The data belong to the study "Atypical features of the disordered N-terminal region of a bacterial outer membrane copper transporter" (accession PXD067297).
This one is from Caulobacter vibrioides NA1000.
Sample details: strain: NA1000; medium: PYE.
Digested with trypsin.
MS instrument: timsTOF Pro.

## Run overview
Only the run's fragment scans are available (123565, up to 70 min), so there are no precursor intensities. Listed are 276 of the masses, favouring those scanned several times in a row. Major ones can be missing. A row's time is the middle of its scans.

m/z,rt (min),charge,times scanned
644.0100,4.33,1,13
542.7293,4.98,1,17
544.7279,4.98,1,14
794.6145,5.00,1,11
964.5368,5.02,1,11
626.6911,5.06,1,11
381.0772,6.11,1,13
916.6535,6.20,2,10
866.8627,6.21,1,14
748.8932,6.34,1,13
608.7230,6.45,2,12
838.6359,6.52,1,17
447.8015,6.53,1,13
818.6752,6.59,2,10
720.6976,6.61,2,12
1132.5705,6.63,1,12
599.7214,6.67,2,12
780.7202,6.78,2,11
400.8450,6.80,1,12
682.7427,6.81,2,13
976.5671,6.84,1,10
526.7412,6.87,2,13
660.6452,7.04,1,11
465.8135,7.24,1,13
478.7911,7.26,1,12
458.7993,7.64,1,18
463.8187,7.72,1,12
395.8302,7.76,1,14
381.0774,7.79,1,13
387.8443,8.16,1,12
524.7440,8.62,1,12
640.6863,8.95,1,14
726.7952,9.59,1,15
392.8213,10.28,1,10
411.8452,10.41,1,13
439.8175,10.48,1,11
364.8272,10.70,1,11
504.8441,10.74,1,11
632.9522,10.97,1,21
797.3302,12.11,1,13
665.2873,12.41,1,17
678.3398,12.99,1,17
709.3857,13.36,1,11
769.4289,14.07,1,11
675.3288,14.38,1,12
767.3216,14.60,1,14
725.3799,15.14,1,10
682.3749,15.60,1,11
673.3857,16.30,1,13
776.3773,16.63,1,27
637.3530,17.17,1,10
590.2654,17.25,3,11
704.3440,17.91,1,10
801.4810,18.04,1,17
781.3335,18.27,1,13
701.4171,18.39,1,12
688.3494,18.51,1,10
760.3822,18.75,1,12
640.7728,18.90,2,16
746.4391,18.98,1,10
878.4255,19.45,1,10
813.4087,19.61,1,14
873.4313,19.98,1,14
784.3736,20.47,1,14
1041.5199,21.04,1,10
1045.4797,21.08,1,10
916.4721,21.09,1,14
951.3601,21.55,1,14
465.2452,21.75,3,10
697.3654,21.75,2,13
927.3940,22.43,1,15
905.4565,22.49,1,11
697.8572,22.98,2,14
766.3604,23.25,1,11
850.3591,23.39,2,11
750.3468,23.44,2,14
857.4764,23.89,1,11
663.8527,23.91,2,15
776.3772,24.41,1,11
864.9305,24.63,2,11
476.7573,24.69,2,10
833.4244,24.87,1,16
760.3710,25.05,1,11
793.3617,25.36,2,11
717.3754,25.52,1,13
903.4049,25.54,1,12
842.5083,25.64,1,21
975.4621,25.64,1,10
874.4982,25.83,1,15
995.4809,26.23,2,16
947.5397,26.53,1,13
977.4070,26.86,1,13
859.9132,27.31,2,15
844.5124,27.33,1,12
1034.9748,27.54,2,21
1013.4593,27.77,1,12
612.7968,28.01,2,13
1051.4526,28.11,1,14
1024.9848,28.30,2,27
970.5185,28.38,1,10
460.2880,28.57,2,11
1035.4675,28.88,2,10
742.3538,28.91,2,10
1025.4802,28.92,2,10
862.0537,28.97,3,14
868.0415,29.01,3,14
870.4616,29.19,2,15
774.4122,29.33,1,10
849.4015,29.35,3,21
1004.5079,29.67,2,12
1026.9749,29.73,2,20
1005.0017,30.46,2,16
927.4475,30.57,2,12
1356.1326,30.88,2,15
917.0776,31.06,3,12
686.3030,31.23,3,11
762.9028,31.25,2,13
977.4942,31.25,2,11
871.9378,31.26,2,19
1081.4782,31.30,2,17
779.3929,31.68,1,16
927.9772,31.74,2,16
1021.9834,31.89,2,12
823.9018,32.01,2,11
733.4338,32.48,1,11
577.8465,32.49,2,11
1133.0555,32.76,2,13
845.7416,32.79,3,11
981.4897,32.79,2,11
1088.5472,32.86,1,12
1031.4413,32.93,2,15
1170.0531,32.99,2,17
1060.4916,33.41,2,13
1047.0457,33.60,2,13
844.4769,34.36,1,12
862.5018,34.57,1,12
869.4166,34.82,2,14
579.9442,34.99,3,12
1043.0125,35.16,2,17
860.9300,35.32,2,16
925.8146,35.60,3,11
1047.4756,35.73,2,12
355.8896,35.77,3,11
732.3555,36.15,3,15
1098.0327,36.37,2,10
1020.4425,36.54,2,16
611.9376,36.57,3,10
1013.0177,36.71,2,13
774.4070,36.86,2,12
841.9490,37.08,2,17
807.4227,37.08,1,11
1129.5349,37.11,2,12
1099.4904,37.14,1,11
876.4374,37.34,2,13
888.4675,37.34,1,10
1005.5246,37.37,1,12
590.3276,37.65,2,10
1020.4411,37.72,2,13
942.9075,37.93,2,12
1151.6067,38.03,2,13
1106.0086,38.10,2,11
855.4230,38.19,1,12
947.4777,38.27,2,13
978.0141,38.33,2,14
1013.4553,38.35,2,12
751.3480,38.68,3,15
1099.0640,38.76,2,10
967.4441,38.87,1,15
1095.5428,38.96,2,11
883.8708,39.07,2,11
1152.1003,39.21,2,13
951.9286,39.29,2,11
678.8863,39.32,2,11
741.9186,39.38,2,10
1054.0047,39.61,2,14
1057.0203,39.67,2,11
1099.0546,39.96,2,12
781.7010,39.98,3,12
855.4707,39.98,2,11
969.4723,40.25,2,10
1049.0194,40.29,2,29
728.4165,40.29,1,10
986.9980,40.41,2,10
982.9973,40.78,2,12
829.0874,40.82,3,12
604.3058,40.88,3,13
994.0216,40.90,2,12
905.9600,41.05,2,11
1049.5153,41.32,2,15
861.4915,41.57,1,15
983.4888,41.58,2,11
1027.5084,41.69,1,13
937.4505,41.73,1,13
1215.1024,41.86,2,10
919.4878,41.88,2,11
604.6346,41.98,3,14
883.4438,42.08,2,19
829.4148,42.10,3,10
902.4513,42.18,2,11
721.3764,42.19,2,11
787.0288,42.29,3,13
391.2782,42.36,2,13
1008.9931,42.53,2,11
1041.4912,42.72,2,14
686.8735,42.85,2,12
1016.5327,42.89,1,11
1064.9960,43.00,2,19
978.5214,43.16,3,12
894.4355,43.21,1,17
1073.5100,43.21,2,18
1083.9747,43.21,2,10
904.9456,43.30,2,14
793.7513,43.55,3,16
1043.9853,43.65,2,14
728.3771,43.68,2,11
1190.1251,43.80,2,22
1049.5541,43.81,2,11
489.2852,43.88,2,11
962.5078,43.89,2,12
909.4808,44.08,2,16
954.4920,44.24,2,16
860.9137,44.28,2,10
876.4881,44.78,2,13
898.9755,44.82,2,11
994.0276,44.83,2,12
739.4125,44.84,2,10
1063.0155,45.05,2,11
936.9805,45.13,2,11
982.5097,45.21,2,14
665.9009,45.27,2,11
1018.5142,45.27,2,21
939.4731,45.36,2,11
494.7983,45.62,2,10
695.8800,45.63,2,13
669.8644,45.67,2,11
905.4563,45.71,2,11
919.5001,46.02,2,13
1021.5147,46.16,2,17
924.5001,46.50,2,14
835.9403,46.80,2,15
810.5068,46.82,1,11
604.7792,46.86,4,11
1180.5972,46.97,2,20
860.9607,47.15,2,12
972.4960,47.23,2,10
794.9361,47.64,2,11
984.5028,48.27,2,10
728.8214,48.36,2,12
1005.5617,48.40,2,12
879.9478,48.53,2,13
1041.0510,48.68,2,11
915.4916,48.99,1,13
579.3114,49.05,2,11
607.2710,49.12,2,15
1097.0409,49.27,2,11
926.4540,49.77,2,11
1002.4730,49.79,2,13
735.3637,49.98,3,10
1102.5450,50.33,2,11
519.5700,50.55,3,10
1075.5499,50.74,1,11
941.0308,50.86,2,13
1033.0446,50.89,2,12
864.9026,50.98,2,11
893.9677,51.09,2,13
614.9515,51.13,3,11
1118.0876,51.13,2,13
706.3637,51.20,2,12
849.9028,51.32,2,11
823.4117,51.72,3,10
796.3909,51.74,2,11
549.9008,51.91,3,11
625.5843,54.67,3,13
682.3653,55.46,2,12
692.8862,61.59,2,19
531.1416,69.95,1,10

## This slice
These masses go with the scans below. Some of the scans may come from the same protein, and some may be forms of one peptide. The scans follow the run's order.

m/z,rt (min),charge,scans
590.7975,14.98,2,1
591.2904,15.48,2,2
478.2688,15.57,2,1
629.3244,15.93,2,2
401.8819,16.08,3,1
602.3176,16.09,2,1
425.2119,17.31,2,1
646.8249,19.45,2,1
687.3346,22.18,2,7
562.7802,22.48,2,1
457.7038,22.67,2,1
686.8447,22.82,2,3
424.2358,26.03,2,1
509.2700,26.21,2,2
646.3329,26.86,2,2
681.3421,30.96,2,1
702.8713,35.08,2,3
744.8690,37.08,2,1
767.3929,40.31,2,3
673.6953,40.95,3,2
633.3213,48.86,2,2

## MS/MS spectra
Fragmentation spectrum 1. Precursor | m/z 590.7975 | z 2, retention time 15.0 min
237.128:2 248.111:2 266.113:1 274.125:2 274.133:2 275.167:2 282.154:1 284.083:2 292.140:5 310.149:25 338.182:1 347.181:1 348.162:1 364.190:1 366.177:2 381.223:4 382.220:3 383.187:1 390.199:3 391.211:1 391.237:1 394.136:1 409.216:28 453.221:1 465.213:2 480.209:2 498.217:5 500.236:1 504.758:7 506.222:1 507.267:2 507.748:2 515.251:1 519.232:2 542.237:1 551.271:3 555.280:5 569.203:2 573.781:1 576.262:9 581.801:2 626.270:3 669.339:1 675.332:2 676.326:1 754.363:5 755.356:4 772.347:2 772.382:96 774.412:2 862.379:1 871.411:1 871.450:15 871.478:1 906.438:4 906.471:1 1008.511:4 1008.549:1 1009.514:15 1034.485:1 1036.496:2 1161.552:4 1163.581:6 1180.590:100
Fragment matches:
275.167,y_2
282.154,a_3
292.140,b_3-H2O
310.149,b_3
338.182,int. THV
381.223,a_4
390.199,y_3
391.211,b_4-H2O
409.216,b_4
498.217,int. PVGED
504.758,y_9++
519.232,y_4
555.280,y_10++
576.262,y_5
581.801,prec-H2O++
675.332,y_6
754.363,y_7-H2O
755.356,y_7-NH3
772.382,y_7
871.450,y_8
906.438,b_9
1008.511,y_9
1034.485,b_10
1180.590,prec
Matches:
  ATHVPVGEDQK [99%]
Protein: Tryptophan--tRNA ligase (trpS, Q9AC05)

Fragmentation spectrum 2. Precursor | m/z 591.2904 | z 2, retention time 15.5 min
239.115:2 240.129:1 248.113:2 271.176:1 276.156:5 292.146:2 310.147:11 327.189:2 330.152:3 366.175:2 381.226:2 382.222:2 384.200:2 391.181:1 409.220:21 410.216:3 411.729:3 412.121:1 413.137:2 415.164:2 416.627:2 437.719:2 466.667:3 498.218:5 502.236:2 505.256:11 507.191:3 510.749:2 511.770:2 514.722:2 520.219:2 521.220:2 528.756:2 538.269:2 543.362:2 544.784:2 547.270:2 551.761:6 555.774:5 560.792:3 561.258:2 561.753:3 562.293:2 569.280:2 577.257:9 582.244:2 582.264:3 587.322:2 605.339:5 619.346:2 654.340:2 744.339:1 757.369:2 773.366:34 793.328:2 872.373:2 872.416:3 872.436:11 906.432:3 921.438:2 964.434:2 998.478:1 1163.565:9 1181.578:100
Against scan 1, this peptide measures about 0.99 Da heavier. Shared peaks include scan 1's b_3, b_4 and b_9. Shifted by that mass: scan 1's y_2 to 276.156, y_3 to 391.181, y_4 to 520.219, y_7 to 773.366, y_8 to 872.436.
Fragment matches:
276.156,y_2
292.146,b_3-H2O
310.147,b_3
330.152,y_6-NH3++
381.226,a_4
391.181,y_3
409.220,b_4
498.218,int. PVGED
505.256,y_9++
520.219,y_4
547.270,y_10-NH3++
555.774,y_10++
587.322,b_6-H2O
605.339,b_6
773.366,y_7
872.436,y_8
906.432,b_9
1181.578,prec
Matches:
  ATHVPVGEDQ(deam)K [98%]
Protein: Tryptophan--tRNA ligase (trpS, Q9AC05)

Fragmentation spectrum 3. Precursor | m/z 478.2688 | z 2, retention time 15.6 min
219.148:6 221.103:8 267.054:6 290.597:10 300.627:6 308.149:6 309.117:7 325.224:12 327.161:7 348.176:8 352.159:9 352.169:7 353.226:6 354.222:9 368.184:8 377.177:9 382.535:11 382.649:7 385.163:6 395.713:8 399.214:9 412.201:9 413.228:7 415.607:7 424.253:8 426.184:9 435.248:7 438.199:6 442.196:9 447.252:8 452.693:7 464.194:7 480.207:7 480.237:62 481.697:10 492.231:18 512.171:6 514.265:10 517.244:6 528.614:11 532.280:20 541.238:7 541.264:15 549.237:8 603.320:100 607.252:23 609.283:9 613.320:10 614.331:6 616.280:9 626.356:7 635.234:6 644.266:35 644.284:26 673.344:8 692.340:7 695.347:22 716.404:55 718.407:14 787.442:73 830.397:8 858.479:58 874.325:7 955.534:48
Fragment matches:
424.253,b_5
532.280,y_4
603.320,y_5
716.404,y_6
787.442,y_7
858.479,y_8
955.534,prec
Matches:
  PAALAQQTR [99%]
Protein: Tryptophan--tRNA ligase (trpS, Q9AC05)

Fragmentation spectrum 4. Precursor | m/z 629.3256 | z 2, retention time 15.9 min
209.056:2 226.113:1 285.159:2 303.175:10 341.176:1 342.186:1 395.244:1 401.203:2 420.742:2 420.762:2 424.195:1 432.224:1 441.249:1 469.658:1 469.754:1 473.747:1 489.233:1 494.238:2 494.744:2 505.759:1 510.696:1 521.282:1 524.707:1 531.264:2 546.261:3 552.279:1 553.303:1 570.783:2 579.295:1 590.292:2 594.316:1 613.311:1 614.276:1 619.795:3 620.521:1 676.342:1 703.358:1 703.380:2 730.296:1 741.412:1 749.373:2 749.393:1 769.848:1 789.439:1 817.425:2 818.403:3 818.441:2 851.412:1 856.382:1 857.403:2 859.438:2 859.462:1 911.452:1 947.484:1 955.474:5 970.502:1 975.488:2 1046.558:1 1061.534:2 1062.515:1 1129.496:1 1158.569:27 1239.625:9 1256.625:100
Fragment matches:
303.175,y_2
401.203,int. DLTA
473.747,y_8++
489.233,y_4
531.264,y_9++
570.783,y_10-H2O++
590.292,y_5
703.380,y_6
818.403,y_7
955.474,b_9
1061.534,y_9
1158.569,y_10
Matches:
  VPDKDLTADQR [99%]
Protein: DUF885 domain-containing protein (CCNA_03382, A0A0H3CCY9)

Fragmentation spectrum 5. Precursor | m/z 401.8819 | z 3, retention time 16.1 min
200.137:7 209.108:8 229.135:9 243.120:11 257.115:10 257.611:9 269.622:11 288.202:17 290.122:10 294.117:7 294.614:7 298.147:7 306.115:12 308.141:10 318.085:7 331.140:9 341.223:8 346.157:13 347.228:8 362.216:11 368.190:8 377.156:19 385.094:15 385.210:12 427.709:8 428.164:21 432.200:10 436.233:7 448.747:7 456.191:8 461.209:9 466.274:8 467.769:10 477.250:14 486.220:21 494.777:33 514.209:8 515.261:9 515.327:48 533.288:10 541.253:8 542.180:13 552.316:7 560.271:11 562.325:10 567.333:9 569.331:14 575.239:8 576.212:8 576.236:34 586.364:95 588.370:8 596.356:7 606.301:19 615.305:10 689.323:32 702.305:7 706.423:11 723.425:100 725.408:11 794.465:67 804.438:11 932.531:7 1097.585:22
Fragment matches:
288.202,y_2
362.216,y_6++
436.233,int. HALN
466.274,y_8++
494.777,y_9++
515.261,b_10++
515.327,y_4
569.331,y_5-NH3
586.364,y_5
689.323,b_7
723.425,y_6
794.465,y_7
Matches:
  SQGHAHALNLR [99%]
Protein: Ketol-acid reductoisomerase (NADP(+)) (ilvC, B8GXW2)

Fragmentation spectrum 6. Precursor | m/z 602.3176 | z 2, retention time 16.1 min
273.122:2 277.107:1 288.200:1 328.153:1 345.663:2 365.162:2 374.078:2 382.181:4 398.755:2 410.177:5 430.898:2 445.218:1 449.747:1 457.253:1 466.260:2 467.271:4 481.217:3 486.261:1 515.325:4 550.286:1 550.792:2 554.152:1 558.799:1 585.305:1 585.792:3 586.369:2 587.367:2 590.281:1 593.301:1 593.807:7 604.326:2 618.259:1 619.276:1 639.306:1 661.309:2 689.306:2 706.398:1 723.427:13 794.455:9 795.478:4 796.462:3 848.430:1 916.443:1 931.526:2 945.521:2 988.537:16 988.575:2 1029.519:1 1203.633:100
The same neutral mass as scan 5, in a different charge state and at about the same time. The peaks in common include scan 5's b_7, y_2, y_4, y_5, y_6 and y_7.
Fragment matches:
273.122,b_3
288.200,y_2
382.181,a_4
410.177,b_4
466.260,y_8++
481.217,b_5
486.261,y_9-NH3++
515.325,y_4
550.286,y_10-NH3++
550.792,y_10-NH3++ iso1
558.799,y_10++
586.369,y_5
593.807,prec-NH3++
661.309,a_7
689.306,b_7
706.398,y_6-NH3
723.427,y_6
794.455,y_7
916.443,b_9
931.526,y_8
988.537,y_9
1029.519,b_10
1203.633,prec
Matches:
  SQGHAHALNLR [99%]
Protein: Ketol-acid reductoisomerase (NADP(+)) (ilvC, B8GXW2)

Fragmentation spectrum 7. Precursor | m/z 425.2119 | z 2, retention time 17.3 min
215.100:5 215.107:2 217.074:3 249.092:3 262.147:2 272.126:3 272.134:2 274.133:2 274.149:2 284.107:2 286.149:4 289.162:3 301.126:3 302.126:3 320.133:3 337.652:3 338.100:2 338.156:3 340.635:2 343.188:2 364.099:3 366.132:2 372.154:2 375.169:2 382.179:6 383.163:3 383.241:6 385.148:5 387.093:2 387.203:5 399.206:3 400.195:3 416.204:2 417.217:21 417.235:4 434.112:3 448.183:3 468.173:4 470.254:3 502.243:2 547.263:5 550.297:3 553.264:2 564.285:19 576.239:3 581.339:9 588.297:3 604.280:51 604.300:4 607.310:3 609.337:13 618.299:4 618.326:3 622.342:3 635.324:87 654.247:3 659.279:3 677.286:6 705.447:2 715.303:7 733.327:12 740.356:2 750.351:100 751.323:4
Fragment matches:
215.100,b_2
272.134,y_2-NH3
274.133,y_4-NH3++
289.162,y_2
399.206,y_3-H2O
400.195,y_3-NH3
416.204,prec-H2O++
417.217,y_3
547.263,y_4-NH3
564.285,y_4
618.299,y_5-NH3
635.324,y_5
733.327,y_6-NH3
750.351,y_6
Matches:
  VDAFQNR [99%]
Protein: DUF885 domain-containing protein (CCNA_03382, A0A0H3CCY9)

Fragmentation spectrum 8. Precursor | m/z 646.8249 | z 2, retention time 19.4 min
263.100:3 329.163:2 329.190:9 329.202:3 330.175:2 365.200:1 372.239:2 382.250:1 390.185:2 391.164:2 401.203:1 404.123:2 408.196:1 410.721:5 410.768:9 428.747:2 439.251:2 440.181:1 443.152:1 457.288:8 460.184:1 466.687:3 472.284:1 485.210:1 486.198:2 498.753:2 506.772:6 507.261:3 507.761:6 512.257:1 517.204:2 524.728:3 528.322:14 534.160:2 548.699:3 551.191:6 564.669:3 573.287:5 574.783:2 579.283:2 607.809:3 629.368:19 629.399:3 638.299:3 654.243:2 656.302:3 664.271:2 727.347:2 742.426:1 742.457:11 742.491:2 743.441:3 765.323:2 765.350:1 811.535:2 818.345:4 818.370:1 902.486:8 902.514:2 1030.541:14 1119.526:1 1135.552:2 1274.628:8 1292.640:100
Fragment matches:
263.100,b_2
329.190,y_3
391.164,b_3
404.123,int. DQC(cam)
457.288,y_4
506.772,y_9-H2O++
507.261,y_9-NH3++
517.204,int. DQC(cam)L
528.322,y_5
534.160,b_4-NH3
551.191,b_4
573.287,y_10++
629.368,y_6
638.299,prec-NH3++
664.271,b_5
742.457,y_7
765.323,b_6
818.345,b_7-H2O
902.486,y_8
1030.541,y_9
1292.640,prec
Matches:
  FDQC(cam)LTAKPGR [99%]
Protein: Uncharacterized protein (CCNA_00499, A0A0H3C4U1)

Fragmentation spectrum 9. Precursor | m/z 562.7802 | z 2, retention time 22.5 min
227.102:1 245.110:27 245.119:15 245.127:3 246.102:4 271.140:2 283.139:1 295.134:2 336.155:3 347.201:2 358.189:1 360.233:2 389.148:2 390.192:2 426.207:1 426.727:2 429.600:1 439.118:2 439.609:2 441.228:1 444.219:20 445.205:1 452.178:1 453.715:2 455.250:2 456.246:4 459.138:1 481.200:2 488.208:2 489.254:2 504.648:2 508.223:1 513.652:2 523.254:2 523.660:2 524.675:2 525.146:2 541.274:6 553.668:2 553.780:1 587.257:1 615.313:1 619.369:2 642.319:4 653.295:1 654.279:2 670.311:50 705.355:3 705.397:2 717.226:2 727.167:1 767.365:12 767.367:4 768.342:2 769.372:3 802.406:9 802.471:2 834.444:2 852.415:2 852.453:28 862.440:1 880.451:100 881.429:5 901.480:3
Fragment matches:
227.102,y_2-H2O
245.110,y_2
271.140,b_5++
426.207,b_4-H2O
444.219,b_4
455.250,y_4
489.254,b_9++
541.274,b_5
553.780,prec-H2O++
642.319,a_6
653.295,b_6-NH3
670.311,b_6
767.367,b_7
852.453,a_8
862.440,b_8-H2O
880.451,b_8
Matches:
  ARTDPEPLPE [99%]
Protein: Tryptophan--tRNA ligase (trpS, Q9AC05)

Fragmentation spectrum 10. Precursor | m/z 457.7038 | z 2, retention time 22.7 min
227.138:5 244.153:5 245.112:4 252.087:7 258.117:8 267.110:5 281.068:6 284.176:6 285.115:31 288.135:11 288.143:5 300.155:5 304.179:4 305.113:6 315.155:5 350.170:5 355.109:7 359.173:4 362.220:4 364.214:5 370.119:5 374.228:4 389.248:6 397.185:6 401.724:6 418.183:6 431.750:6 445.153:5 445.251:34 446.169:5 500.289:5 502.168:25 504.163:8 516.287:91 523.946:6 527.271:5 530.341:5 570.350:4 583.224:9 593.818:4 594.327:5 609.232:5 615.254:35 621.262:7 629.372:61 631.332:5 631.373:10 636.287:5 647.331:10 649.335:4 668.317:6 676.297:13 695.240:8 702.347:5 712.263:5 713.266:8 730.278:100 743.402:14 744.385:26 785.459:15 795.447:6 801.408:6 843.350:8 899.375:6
Fragment matches:
267.110,y_2-H2O
285.115,y_2
300.155,b_3
445.153,y_3
446.169,int. DLGC(cam)
502.168,y_4
615.254,y_5
712.263,y_6-H2O
730.278,y_6
843.350,y_7
Matches:
  ALDLGC(cam)HE [99%]
Protein: DUF885 domain-containing protein (CCNA_03382, A0A0H3CCY9)

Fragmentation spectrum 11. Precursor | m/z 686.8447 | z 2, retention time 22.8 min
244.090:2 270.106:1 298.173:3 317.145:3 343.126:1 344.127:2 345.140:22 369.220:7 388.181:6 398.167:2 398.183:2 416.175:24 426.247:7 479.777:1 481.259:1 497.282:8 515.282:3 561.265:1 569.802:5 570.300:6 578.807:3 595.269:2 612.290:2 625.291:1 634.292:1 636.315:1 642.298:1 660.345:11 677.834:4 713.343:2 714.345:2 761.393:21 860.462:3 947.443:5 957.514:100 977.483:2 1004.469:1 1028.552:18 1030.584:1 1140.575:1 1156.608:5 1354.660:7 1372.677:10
Fragment matches:
244.090,int. DQ
298.173,int. PVT
317.145,a_3
345.140,b_3
369.220,y_3
388.181,a_4
398.167,b_4-H2O
416.175,b_4
426.247,y_4
497.282,y_5
569.802,y_11-H2O++
570.300,y_11-NH3++
578.807,y_11++
595.269,b_6-NH3
612.290,b_6
636.315,y_12++
660.345,y_6
677.834,prec-H2O++
713.343,b_7
761.393,y_7
860.462,y_8
947.443,b_9
957.514,y_9
1004.469,b_10
1028.552,y_10
1156.608,y_11
1372.677,prec
Matches:
  TDQAPVTYAGPPR [99%]
Protein: Tryptophan--tRNA ligase (trpS, Q9AC05)

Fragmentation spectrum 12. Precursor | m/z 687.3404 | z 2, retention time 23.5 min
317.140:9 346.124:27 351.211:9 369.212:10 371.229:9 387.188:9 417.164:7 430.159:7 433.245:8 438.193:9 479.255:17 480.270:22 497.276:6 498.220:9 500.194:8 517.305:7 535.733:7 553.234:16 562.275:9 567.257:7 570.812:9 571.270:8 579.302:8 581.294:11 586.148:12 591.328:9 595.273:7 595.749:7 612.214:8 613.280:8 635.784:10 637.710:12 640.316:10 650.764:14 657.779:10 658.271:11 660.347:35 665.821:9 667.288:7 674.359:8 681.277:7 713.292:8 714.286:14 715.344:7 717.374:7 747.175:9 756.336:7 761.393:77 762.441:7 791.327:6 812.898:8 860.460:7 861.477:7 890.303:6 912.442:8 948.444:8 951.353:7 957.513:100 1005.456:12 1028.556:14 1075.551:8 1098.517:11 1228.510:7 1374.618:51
Relative to scan 11, this peptide measures about 0.99 Da heavier. Recurring here: that scan's y_5, y_6, y_7, y_8, y_9 and y_10. Shifted by that mass: scan 11's b_3 to 346.124, b_4 to 417.164, b_6 to 613.280, b_9 to 948.444, b_10 to 1005.456.
Fragment matches:
346.124,b_3
351.211,y_3-H2O
369.212,int. APVT
417.164,b_4
479.255,y_9++
497.276,y_5
579.302,y_11++
595.273,b_6-H2O
613.280,b_6
660.347,y_6
761.393,y_7
860.460,y_8
948.444,b_9
957.513,y_9
1005.456,b_10
1028.556,y_10
Matches:
  TDQ(deam)APVTYAGPPR [98%]
Protein: Tryptophan--tRNA ligase (trpS, Q9AC05)

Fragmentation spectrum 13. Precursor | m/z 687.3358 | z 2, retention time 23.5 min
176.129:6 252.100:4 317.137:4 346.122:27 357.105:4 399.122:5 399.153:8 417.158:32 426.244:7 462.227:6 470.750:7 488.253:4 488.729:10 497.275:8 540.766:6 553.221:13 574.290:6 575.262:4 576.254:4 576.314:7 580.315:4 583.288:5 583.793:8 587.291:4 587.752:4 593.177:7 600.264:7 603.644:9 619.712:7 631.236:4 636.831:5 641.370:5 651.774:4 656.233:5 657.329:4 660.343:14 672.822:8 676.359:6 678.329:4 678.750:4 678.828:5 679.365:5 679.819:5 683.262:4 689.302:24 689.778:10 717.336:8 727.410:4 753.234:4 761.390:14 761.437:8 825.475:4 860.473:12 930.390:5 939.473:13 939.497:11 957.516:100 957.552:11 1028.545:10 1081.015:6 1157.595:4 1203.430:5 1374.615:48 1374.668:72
The same precursor as scan 12 and at about the same time. The peaks in common include scan 12's b_3, b_4, y_5, y_6, y_7, y_8, y_9 and y_10.
Fragment matches:
346.122,b_3
399.153,b_4-H2O
417.158,b_4
426.244,y_4
470.750,y_9-NH3++
497.275,y_5
660.343,y_6
678.329,prec-H2O++
678.828,prec-NH3++
761.390,y_7
860.473,y_8
939.497,y_9-H2O
957.516,y_9
1028.545,y_10
1157.595,y_11
Matches:
  TDQ(deam)APVTYAGPPR [98%]
Protein: Tryptophan--tRNA ligase (trpS, Q9AC05)

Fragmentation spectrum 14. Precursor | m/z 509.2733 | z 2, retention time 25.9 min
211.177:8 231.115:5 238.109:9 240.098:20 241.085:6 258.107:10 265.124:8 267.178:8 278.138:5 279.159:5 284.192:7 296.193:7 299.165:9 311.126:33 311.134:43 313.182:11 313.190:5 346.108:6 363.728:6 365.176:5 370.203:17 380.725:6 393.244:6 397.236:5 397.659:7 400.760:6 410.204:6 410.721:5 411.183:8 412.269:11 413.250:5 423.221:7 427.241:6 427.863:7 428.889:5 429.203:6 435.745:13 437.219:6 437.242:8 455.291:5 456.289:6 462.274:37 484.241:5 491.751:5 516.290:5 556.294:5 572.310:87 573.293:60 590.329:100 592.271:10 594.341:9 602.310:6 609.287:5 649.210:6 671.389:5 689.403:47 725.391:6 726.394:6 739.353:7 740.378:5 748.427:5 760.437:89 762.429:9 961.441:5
Fragment matches:
240.098,b_2-H2O
241.085,b_2-NH3
258.107,b_2
311.134,b_3-H2O
380.725,y_7++
410.204,b_4-H2O
411.183,b_4-NH3
462.274,y_4
590.329,y_5
689.403,y_6
760.437,y_7
Matches:
  EQAVQALMK [99%]
Protein: DUF885 domain-containing protein (CCNA_03382, A0A0H3CCY9)

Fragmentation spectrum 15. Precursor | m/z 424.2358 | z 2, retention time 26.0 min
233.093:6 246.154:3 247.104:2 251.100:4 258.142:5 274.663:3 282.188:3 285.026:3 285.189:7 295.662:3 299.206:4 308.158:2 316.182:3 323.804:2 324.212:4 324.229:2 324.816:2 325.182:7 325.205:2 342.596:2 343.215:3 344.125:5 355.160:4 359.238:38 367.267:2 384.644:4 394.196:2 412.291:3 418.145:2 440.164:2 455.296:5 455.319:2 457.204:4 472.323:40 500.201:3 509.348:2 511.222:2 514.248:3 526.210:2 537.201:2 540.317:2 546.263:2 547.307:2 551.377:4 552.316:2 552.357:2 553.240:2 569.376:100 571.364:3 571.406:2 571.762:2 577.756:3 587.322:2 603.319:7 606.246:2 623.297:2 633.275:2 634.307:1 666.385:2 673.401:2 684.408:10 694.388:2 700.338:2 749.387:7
Fragment matches:
246.154,y_2
251.100,a_2
285.189,y_5++
324.229,int. PIL
359.238,y_3
455.296,y_4-NH3
472.323,y_4
552.357,y_5-NH3
569.376,y_5
666.385,y_6-H2O
684.408,y_6
Matches:
  YDPILAR [99%]
Protein: DUF885 domain-containing protein (CCNA_03382, A0A0H3CCY9)

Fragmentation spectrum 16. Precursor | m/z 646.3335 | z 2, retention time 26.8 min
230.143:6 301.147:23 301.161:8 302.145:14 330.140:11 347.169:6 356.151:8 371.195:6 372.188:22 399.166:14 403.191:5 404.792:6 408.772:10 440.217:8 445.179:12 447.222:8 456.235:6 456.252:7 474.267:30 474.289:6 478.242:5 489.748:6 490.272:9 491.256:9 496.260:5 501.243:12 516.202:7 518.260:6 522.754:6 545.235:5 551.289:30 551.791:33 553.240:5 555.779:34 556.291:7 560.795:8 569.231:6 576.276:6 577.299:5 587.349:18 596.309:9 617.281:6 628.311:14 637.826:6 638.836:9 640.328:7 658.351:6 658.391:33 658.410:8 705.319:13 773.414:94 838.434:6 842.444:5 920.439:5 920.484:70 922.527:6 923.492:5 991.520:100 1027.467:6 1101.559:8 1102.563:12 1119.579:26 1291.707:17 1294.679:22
Fragment matches:
301.147,b_3
347.169,int. QAF
372.188,b_4
447.222,int. FDAL
474.267,y_4
496.260,y_9++
501.243,b_5-H2O
551.289,y_10-H2O++
551.791,y_10-H2O++ iso1
587.349,y_5
637.826,prec-NH3++
658.391,y_6
705.319,b_7
773.414,y_7
920.484,y_8
991.520,y_9
1101.559,y_10-H2O
1102.563,y_10-NH3
1119.579,y_10
Matches:
  TAQAFDALQQAK [99%]
Protein: DUF885 domain-containing protein (CCNA_03382, A0A0H3CCY9)

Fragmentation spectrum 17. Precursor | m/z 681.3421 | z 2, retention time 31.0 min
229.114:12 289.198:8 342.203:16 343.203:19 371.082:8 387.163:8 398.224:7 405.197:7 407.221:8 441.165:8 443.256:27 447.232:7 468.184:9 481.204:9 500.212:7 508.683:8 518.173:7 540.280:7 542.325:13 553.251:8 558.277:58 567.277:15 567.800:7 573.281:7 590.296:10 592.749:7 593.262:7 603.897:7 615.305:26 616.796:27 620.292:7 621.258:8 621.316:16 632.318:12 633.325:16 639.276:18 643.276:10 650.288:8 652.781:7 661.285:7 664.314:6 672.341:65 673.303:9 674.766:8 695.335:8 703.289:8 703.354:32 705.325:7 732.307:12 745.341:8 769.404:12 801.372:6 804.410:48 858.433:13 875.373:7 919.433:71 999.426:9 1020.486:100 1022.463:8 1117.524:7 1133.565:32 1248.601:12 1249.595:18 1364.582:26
Fragment matches:
229.114,b_2
342.203,b_3
443.256,b_4
558.277,b_5
567.277,y_11++
615.305,y_6-NH3
632.318,y_6
672.341,prec-H2O++
703.354,y_7
804.410,y_8
919.433,y_9
1020.486,y_10
1133.565,y_11
1248.601,y_12
Matches:
  IN(deam)LTDTADDIAAK [98%]
Protein: Tryptophan--tRNA ligase (trpS, Q9AC05)

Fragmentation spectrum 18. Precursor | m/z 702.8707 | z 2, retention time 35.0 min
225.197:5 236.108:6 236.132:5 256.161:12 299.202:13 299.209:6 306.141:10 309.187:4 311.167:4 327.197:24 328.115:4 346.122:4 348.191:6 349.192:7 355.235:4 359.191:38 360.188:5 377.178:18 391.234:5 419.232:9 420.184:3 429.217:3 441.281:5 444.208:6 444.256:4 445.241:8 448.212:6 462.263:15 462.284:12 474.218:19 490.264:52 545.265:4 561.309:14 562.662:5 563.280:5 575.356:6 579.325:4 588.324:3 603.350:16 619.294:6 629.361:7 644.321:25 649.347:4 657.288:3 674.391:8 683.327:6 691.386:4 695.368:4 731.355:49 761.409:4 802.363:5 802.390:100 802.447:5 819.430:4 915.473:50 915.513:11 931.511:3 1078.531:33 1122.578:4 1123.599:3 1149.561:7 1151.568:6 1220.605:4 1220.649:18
Fragment matches:
256.161,b_3
306.141,int. AAY
309.187,b_4-H2O
327.197,b_4
348.191,int. AYI
359.191,y_3
377.178,int. AAAY
474.218,y_4
490.264,b_5
575.356,a_6
603.350,b_6
644.321,y_6
674.391,b_7
731.355,y_7
761.409,b_8
802.390,y_8
915.473,y_9
931.511,b_10
1078.531,y_10
1149.561,y_11
1220.605,y_12
Matches:
  IAAAYIASGLDPDK [99%]
Protein: Tryptophan--tRNA ligase (trpS, Q9AC05)

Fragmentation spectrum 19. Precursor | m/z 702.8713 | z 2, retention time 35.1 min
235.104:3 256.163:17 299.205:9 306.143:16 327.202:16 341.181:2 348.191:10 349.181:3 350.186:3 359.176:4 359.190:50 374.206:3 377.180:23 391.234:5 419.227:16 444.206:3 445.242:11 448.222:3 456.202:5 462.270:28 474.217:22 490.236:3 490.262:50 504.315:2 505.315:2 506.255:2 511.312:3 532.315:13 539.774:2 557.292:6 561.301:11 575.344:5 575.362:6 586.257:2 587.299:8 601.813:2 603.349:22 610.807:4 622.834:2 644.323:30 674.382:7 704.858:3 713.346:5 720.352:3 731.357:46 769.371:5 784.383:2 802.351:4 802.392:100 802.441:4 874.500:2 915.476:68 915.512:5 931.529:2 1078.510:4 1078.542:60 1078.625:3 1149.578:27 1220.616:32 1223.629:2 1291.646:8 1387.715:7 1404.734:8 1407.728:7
The same precursor as scan 18 and at about the same time. Recurring here: scan 18's y_4, y_6, y_7, y_8, y_9, y_10, y_11 and y_12.
Fragment matches:
256.163,b_3
299.205,a_4
306.143,int. AAY
327.202,b_4
341.181,y_3-H2O
348.191,int. AYI
359.190,y_3
377.180,int. AAAY
419.227,int. AAYI
456.202,y_4-H2O
462.270,a_5
474.217,y_4
490.262,b_5
539.774,y_10++
587.299,y_5
601.813,y_12-H2O++
603.349,b_6
610.807,y_12++
644.323,y_6
674.382,b_7
713.346,y_7-H2O
731.357,y_7
784.383,y_8-H2O
802.392,y_8
915.476,y_9
931.529,b_10
1078.542,y_10
1149.578,y_11
1220.616,y_12
1291.646,y_13
1404.734,prec
Matches:
  IAAAYIASGLDPDK [99%]
Protein: Tryptophan--tRNA ligase (trpS, Q9AC05)

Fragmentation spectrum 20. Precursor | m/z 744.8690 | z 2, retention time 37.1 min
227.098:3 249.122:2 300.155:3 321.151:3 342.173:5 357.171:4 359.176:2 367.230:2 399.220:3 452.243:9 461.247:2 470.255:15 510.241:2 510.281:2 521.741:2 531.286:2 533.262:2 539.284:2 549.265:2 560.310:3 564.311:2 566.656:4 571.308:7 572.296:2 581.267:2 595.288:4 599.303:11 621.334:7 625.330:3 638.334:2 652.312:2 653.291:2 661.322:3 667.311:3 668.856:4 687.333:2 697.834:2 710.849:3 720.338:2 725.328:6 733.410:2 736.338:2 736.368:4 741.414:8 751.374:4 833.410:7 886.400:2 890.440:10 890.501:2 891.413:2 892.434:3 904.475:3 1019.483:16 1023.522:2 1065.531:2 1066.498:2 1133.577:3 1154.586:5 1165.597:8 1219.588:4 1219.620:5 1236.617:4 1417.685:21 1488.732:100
Fragment matches:
300.155,int. IEG
357.171,b_4
399.220,int. PTSI
452.243,b_5-H2O
470.255,b_5
510.241,y_9++
564.311,y_4
571.308,a_6
599.303,b_6
621.334,y_5
652.312,y_12-NH3++
736.368,y_6
833.410,y_7
890.440,y_8
1019.483,y_9
1219.588,y_11
1417.685,y_13
1488.732,prec
Matches:
  APTSIEGPDGLRFE [99%]
Protein: Uncharacterized protein (CCNA_00499, A0A0H3C4U1)

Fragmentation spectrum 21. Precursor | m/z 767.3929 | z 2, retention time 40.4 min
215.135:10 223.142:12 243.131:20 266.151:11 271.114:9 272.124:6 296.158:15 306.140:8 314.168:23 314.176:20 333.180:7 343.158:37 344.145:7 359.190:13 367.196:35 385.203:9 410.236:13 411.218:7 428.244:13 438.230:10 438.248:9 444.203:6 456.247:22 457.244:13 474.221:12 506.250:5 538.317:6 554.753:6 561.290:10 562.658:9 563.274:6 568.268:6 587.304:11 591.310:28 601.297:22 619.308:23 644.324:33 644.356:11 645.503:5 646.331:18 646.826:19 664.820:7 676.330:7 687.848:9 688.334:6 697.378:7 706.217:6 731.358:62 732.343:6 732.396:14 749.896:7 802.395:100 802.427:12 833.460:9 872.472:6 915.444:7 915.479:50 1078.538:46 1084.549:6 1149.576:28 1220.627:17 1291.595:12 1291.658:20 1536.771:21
Against scan 19, the neutral mass is about 129.04 Da heavier. The peaks in common include that scan's y_6, y_7, y_8, y_9, y_10, y_11, y_12 and y_13. Shifted by that mass: scan 19's b_3 to 385.203 (b_4 here), b_4 to 456.247 (b_5 here), b_5 to 619.308 (b_6 here), b_6 to 732.396 (b_7 here).
Fragment matches:
243.131,b_2
296.158,b_3-H2O
314.168,b_3
359.190,y_3
367.196,b_4-H2O
385.203,b_4
438.230,b_5-H2O
456.247,b_5
474.221,y_4
587.304,y_5
591.310,a_6
601.297,b_6-H2O
619.308,b_6
644.324,y_6
646.331,y_13++
731.358,y_7
732.396,b_7
802.395,y_8
915.479,y_9
1078.538,y_10
1149.576,y_11
1220.627,y_12
1291.658,y_13
Matches:
  EIAAAYIASGLDPDK [99%]
Protein: Tryptophan--tRNA ligase (trpS, Q9AC05)

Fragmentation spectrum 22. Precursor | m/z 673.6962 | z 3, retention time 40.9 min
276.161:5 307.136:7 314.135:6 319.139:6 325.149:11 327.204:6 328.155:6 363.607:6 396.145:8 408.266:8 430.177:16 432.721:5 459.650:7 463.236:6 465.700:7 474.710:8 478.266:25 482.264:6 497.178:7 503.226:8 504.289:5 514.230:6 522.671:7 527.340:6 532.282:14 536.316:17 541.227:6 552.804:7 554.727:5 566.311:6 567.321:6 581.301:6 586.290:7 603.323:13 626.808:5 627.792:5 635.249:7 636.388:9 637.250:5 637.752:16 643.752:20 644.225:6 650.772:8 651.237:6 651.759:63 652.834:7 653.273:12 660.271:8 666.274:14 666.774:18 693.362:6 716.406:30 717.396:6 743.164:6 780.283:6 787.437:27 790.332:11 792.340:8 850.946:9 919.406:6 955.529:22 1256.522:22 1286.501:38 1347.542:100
Relative to scan 3, this peptide measures about 1063.54 Da heavier. The peaks in common include scan 3's y_4, y_5, y_6 and y_7.
Fragment matches:
276.161,y_2
478.266,y_9++
532.282,y_4
536.316,b_5
581.301,b_10++
586.290,y_5-NH3
603.323,y_5
716.406,y_6
787.437,y_7
955.529,y_9
Matches:
  LHAITVWQDPAALAQQTR [90%]
Protein: Tryptophan--tRNA ligase (trpS, Q9AC05)

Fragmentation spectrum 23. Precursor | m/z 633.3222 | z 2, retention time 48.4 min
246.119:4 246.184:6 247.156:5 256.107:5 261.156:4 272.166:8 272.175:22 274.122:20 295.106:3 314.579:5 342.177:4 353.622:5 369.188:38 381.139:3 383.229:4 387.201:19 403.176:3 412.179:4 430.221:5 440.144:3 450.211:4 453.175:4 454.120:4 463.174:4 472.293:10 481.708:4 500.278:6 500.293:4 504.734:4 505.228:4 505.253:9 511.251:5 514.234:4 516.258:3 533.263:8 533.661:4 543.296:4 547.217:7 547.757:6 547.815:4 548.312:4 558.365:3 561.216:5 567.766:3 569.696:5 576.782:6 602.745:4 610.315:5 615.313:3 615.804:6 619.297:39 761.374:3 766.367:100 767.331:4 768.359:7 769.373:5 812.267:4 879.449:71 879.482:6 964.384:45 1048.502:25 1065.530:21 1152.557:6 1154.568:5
Fragment matches:
369.188,b_3-H2O
387.201,b_3
505.253,y_4
533.263,y_8++
576.782,y_9++
619.297,y_5
766.367,y_6
879.449,y_7
1048.502,y_8-NH3
1065.530,y_8
1152.557,y_9
Matches:
  LSWIFNC(cam)VAR [99%]
Protein: Tryptophan--tRNA ligase (trpS, Q9AC05)

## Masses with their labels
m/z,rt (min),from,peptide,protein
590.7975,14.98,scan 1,ATHVPVGEDQK,trpS
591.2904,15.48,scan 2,ATHVPVGEDQ(deam)K,trpS
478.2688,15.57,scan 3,PAALAQQTR,trpS
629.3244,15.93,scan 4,VPDKDLTADQR,DUF885 domain-containing protein (A0A0H3CCY9)
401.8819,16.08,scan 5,SQGHAHALNLR,ilvC
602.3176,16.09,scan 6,SQGHAHALNLR,ilvC
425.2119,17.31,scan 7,VDAFQNR,DUF885 domain-containing protein (A0A0H3CCY9)
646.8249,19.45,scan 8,FDQC(cam)LTAKPGR,Uncharacterized protein (A0A0H3C4U1)
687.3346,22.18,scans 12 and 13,TDQ(deam)APVTYAGPPR,trpS
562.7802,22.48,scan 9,ARTDPEPLPE,trpS
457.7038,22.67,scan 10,ALDLGC(cam)HE,DUF885 domain-containing protein (A0A0H3CCY9)
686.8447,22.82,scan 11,TDQAPVTYAGPPR,trpS
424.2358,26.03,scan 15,YDPILAR,DUF885 domain-containing protein (A0A0H3CCY9)
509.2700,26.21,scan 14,EQAVQALMK,DUF885 domain-containing protein (A0A0H3CCY9)
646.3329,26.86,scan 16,TAQAFDALQQAK,DUF885 domain-containing protein (A0A0H3CCY9)
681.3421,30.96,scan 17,IN(deam)LTDTADDIAAK,trpS
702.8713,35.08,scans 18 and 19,IAAAYIASGLDPDK,trpS
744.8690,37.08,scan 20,APTSIEGPDGLRFE,Uncharacterized protein (A0A0H3C4U1)
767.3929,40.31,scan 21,EIAAAYIASGLDPDK,trpS
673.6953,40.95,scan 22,LHAITVWQDPAALAQQTR,trpS
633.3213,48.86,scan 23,LSWIFNC(cam)VAR,trpS

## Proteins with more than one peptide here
- Scans 1, 2, 3, 9, 11, 12, 13, 17, 18, 19, 21, 22 and 23: 9 peptides of Tryptophan--tRNA ligase (trpS, Q9AC05). These scans cover residues 2-14, 53-85, 100-109, 150-160, 218-230 and 234-243 of its 344 residues.
- Scans 4, 7, 10, 14, 15 and 16: 6 peptides of DUF885 domain-containing protein (CCNA_03382, A0A0H3CCY9). These scans cover residues 90-100, 147-153, 168-174, 246-253, 326-337 and 359-367 of its 433 residues.
- Scans 8 and 20: 2 peptides of Uncharacterized protein (CCNA_00499, A0A0H3C4U1). These scans cover residues 73-83 and 103-116 of its 121 residues.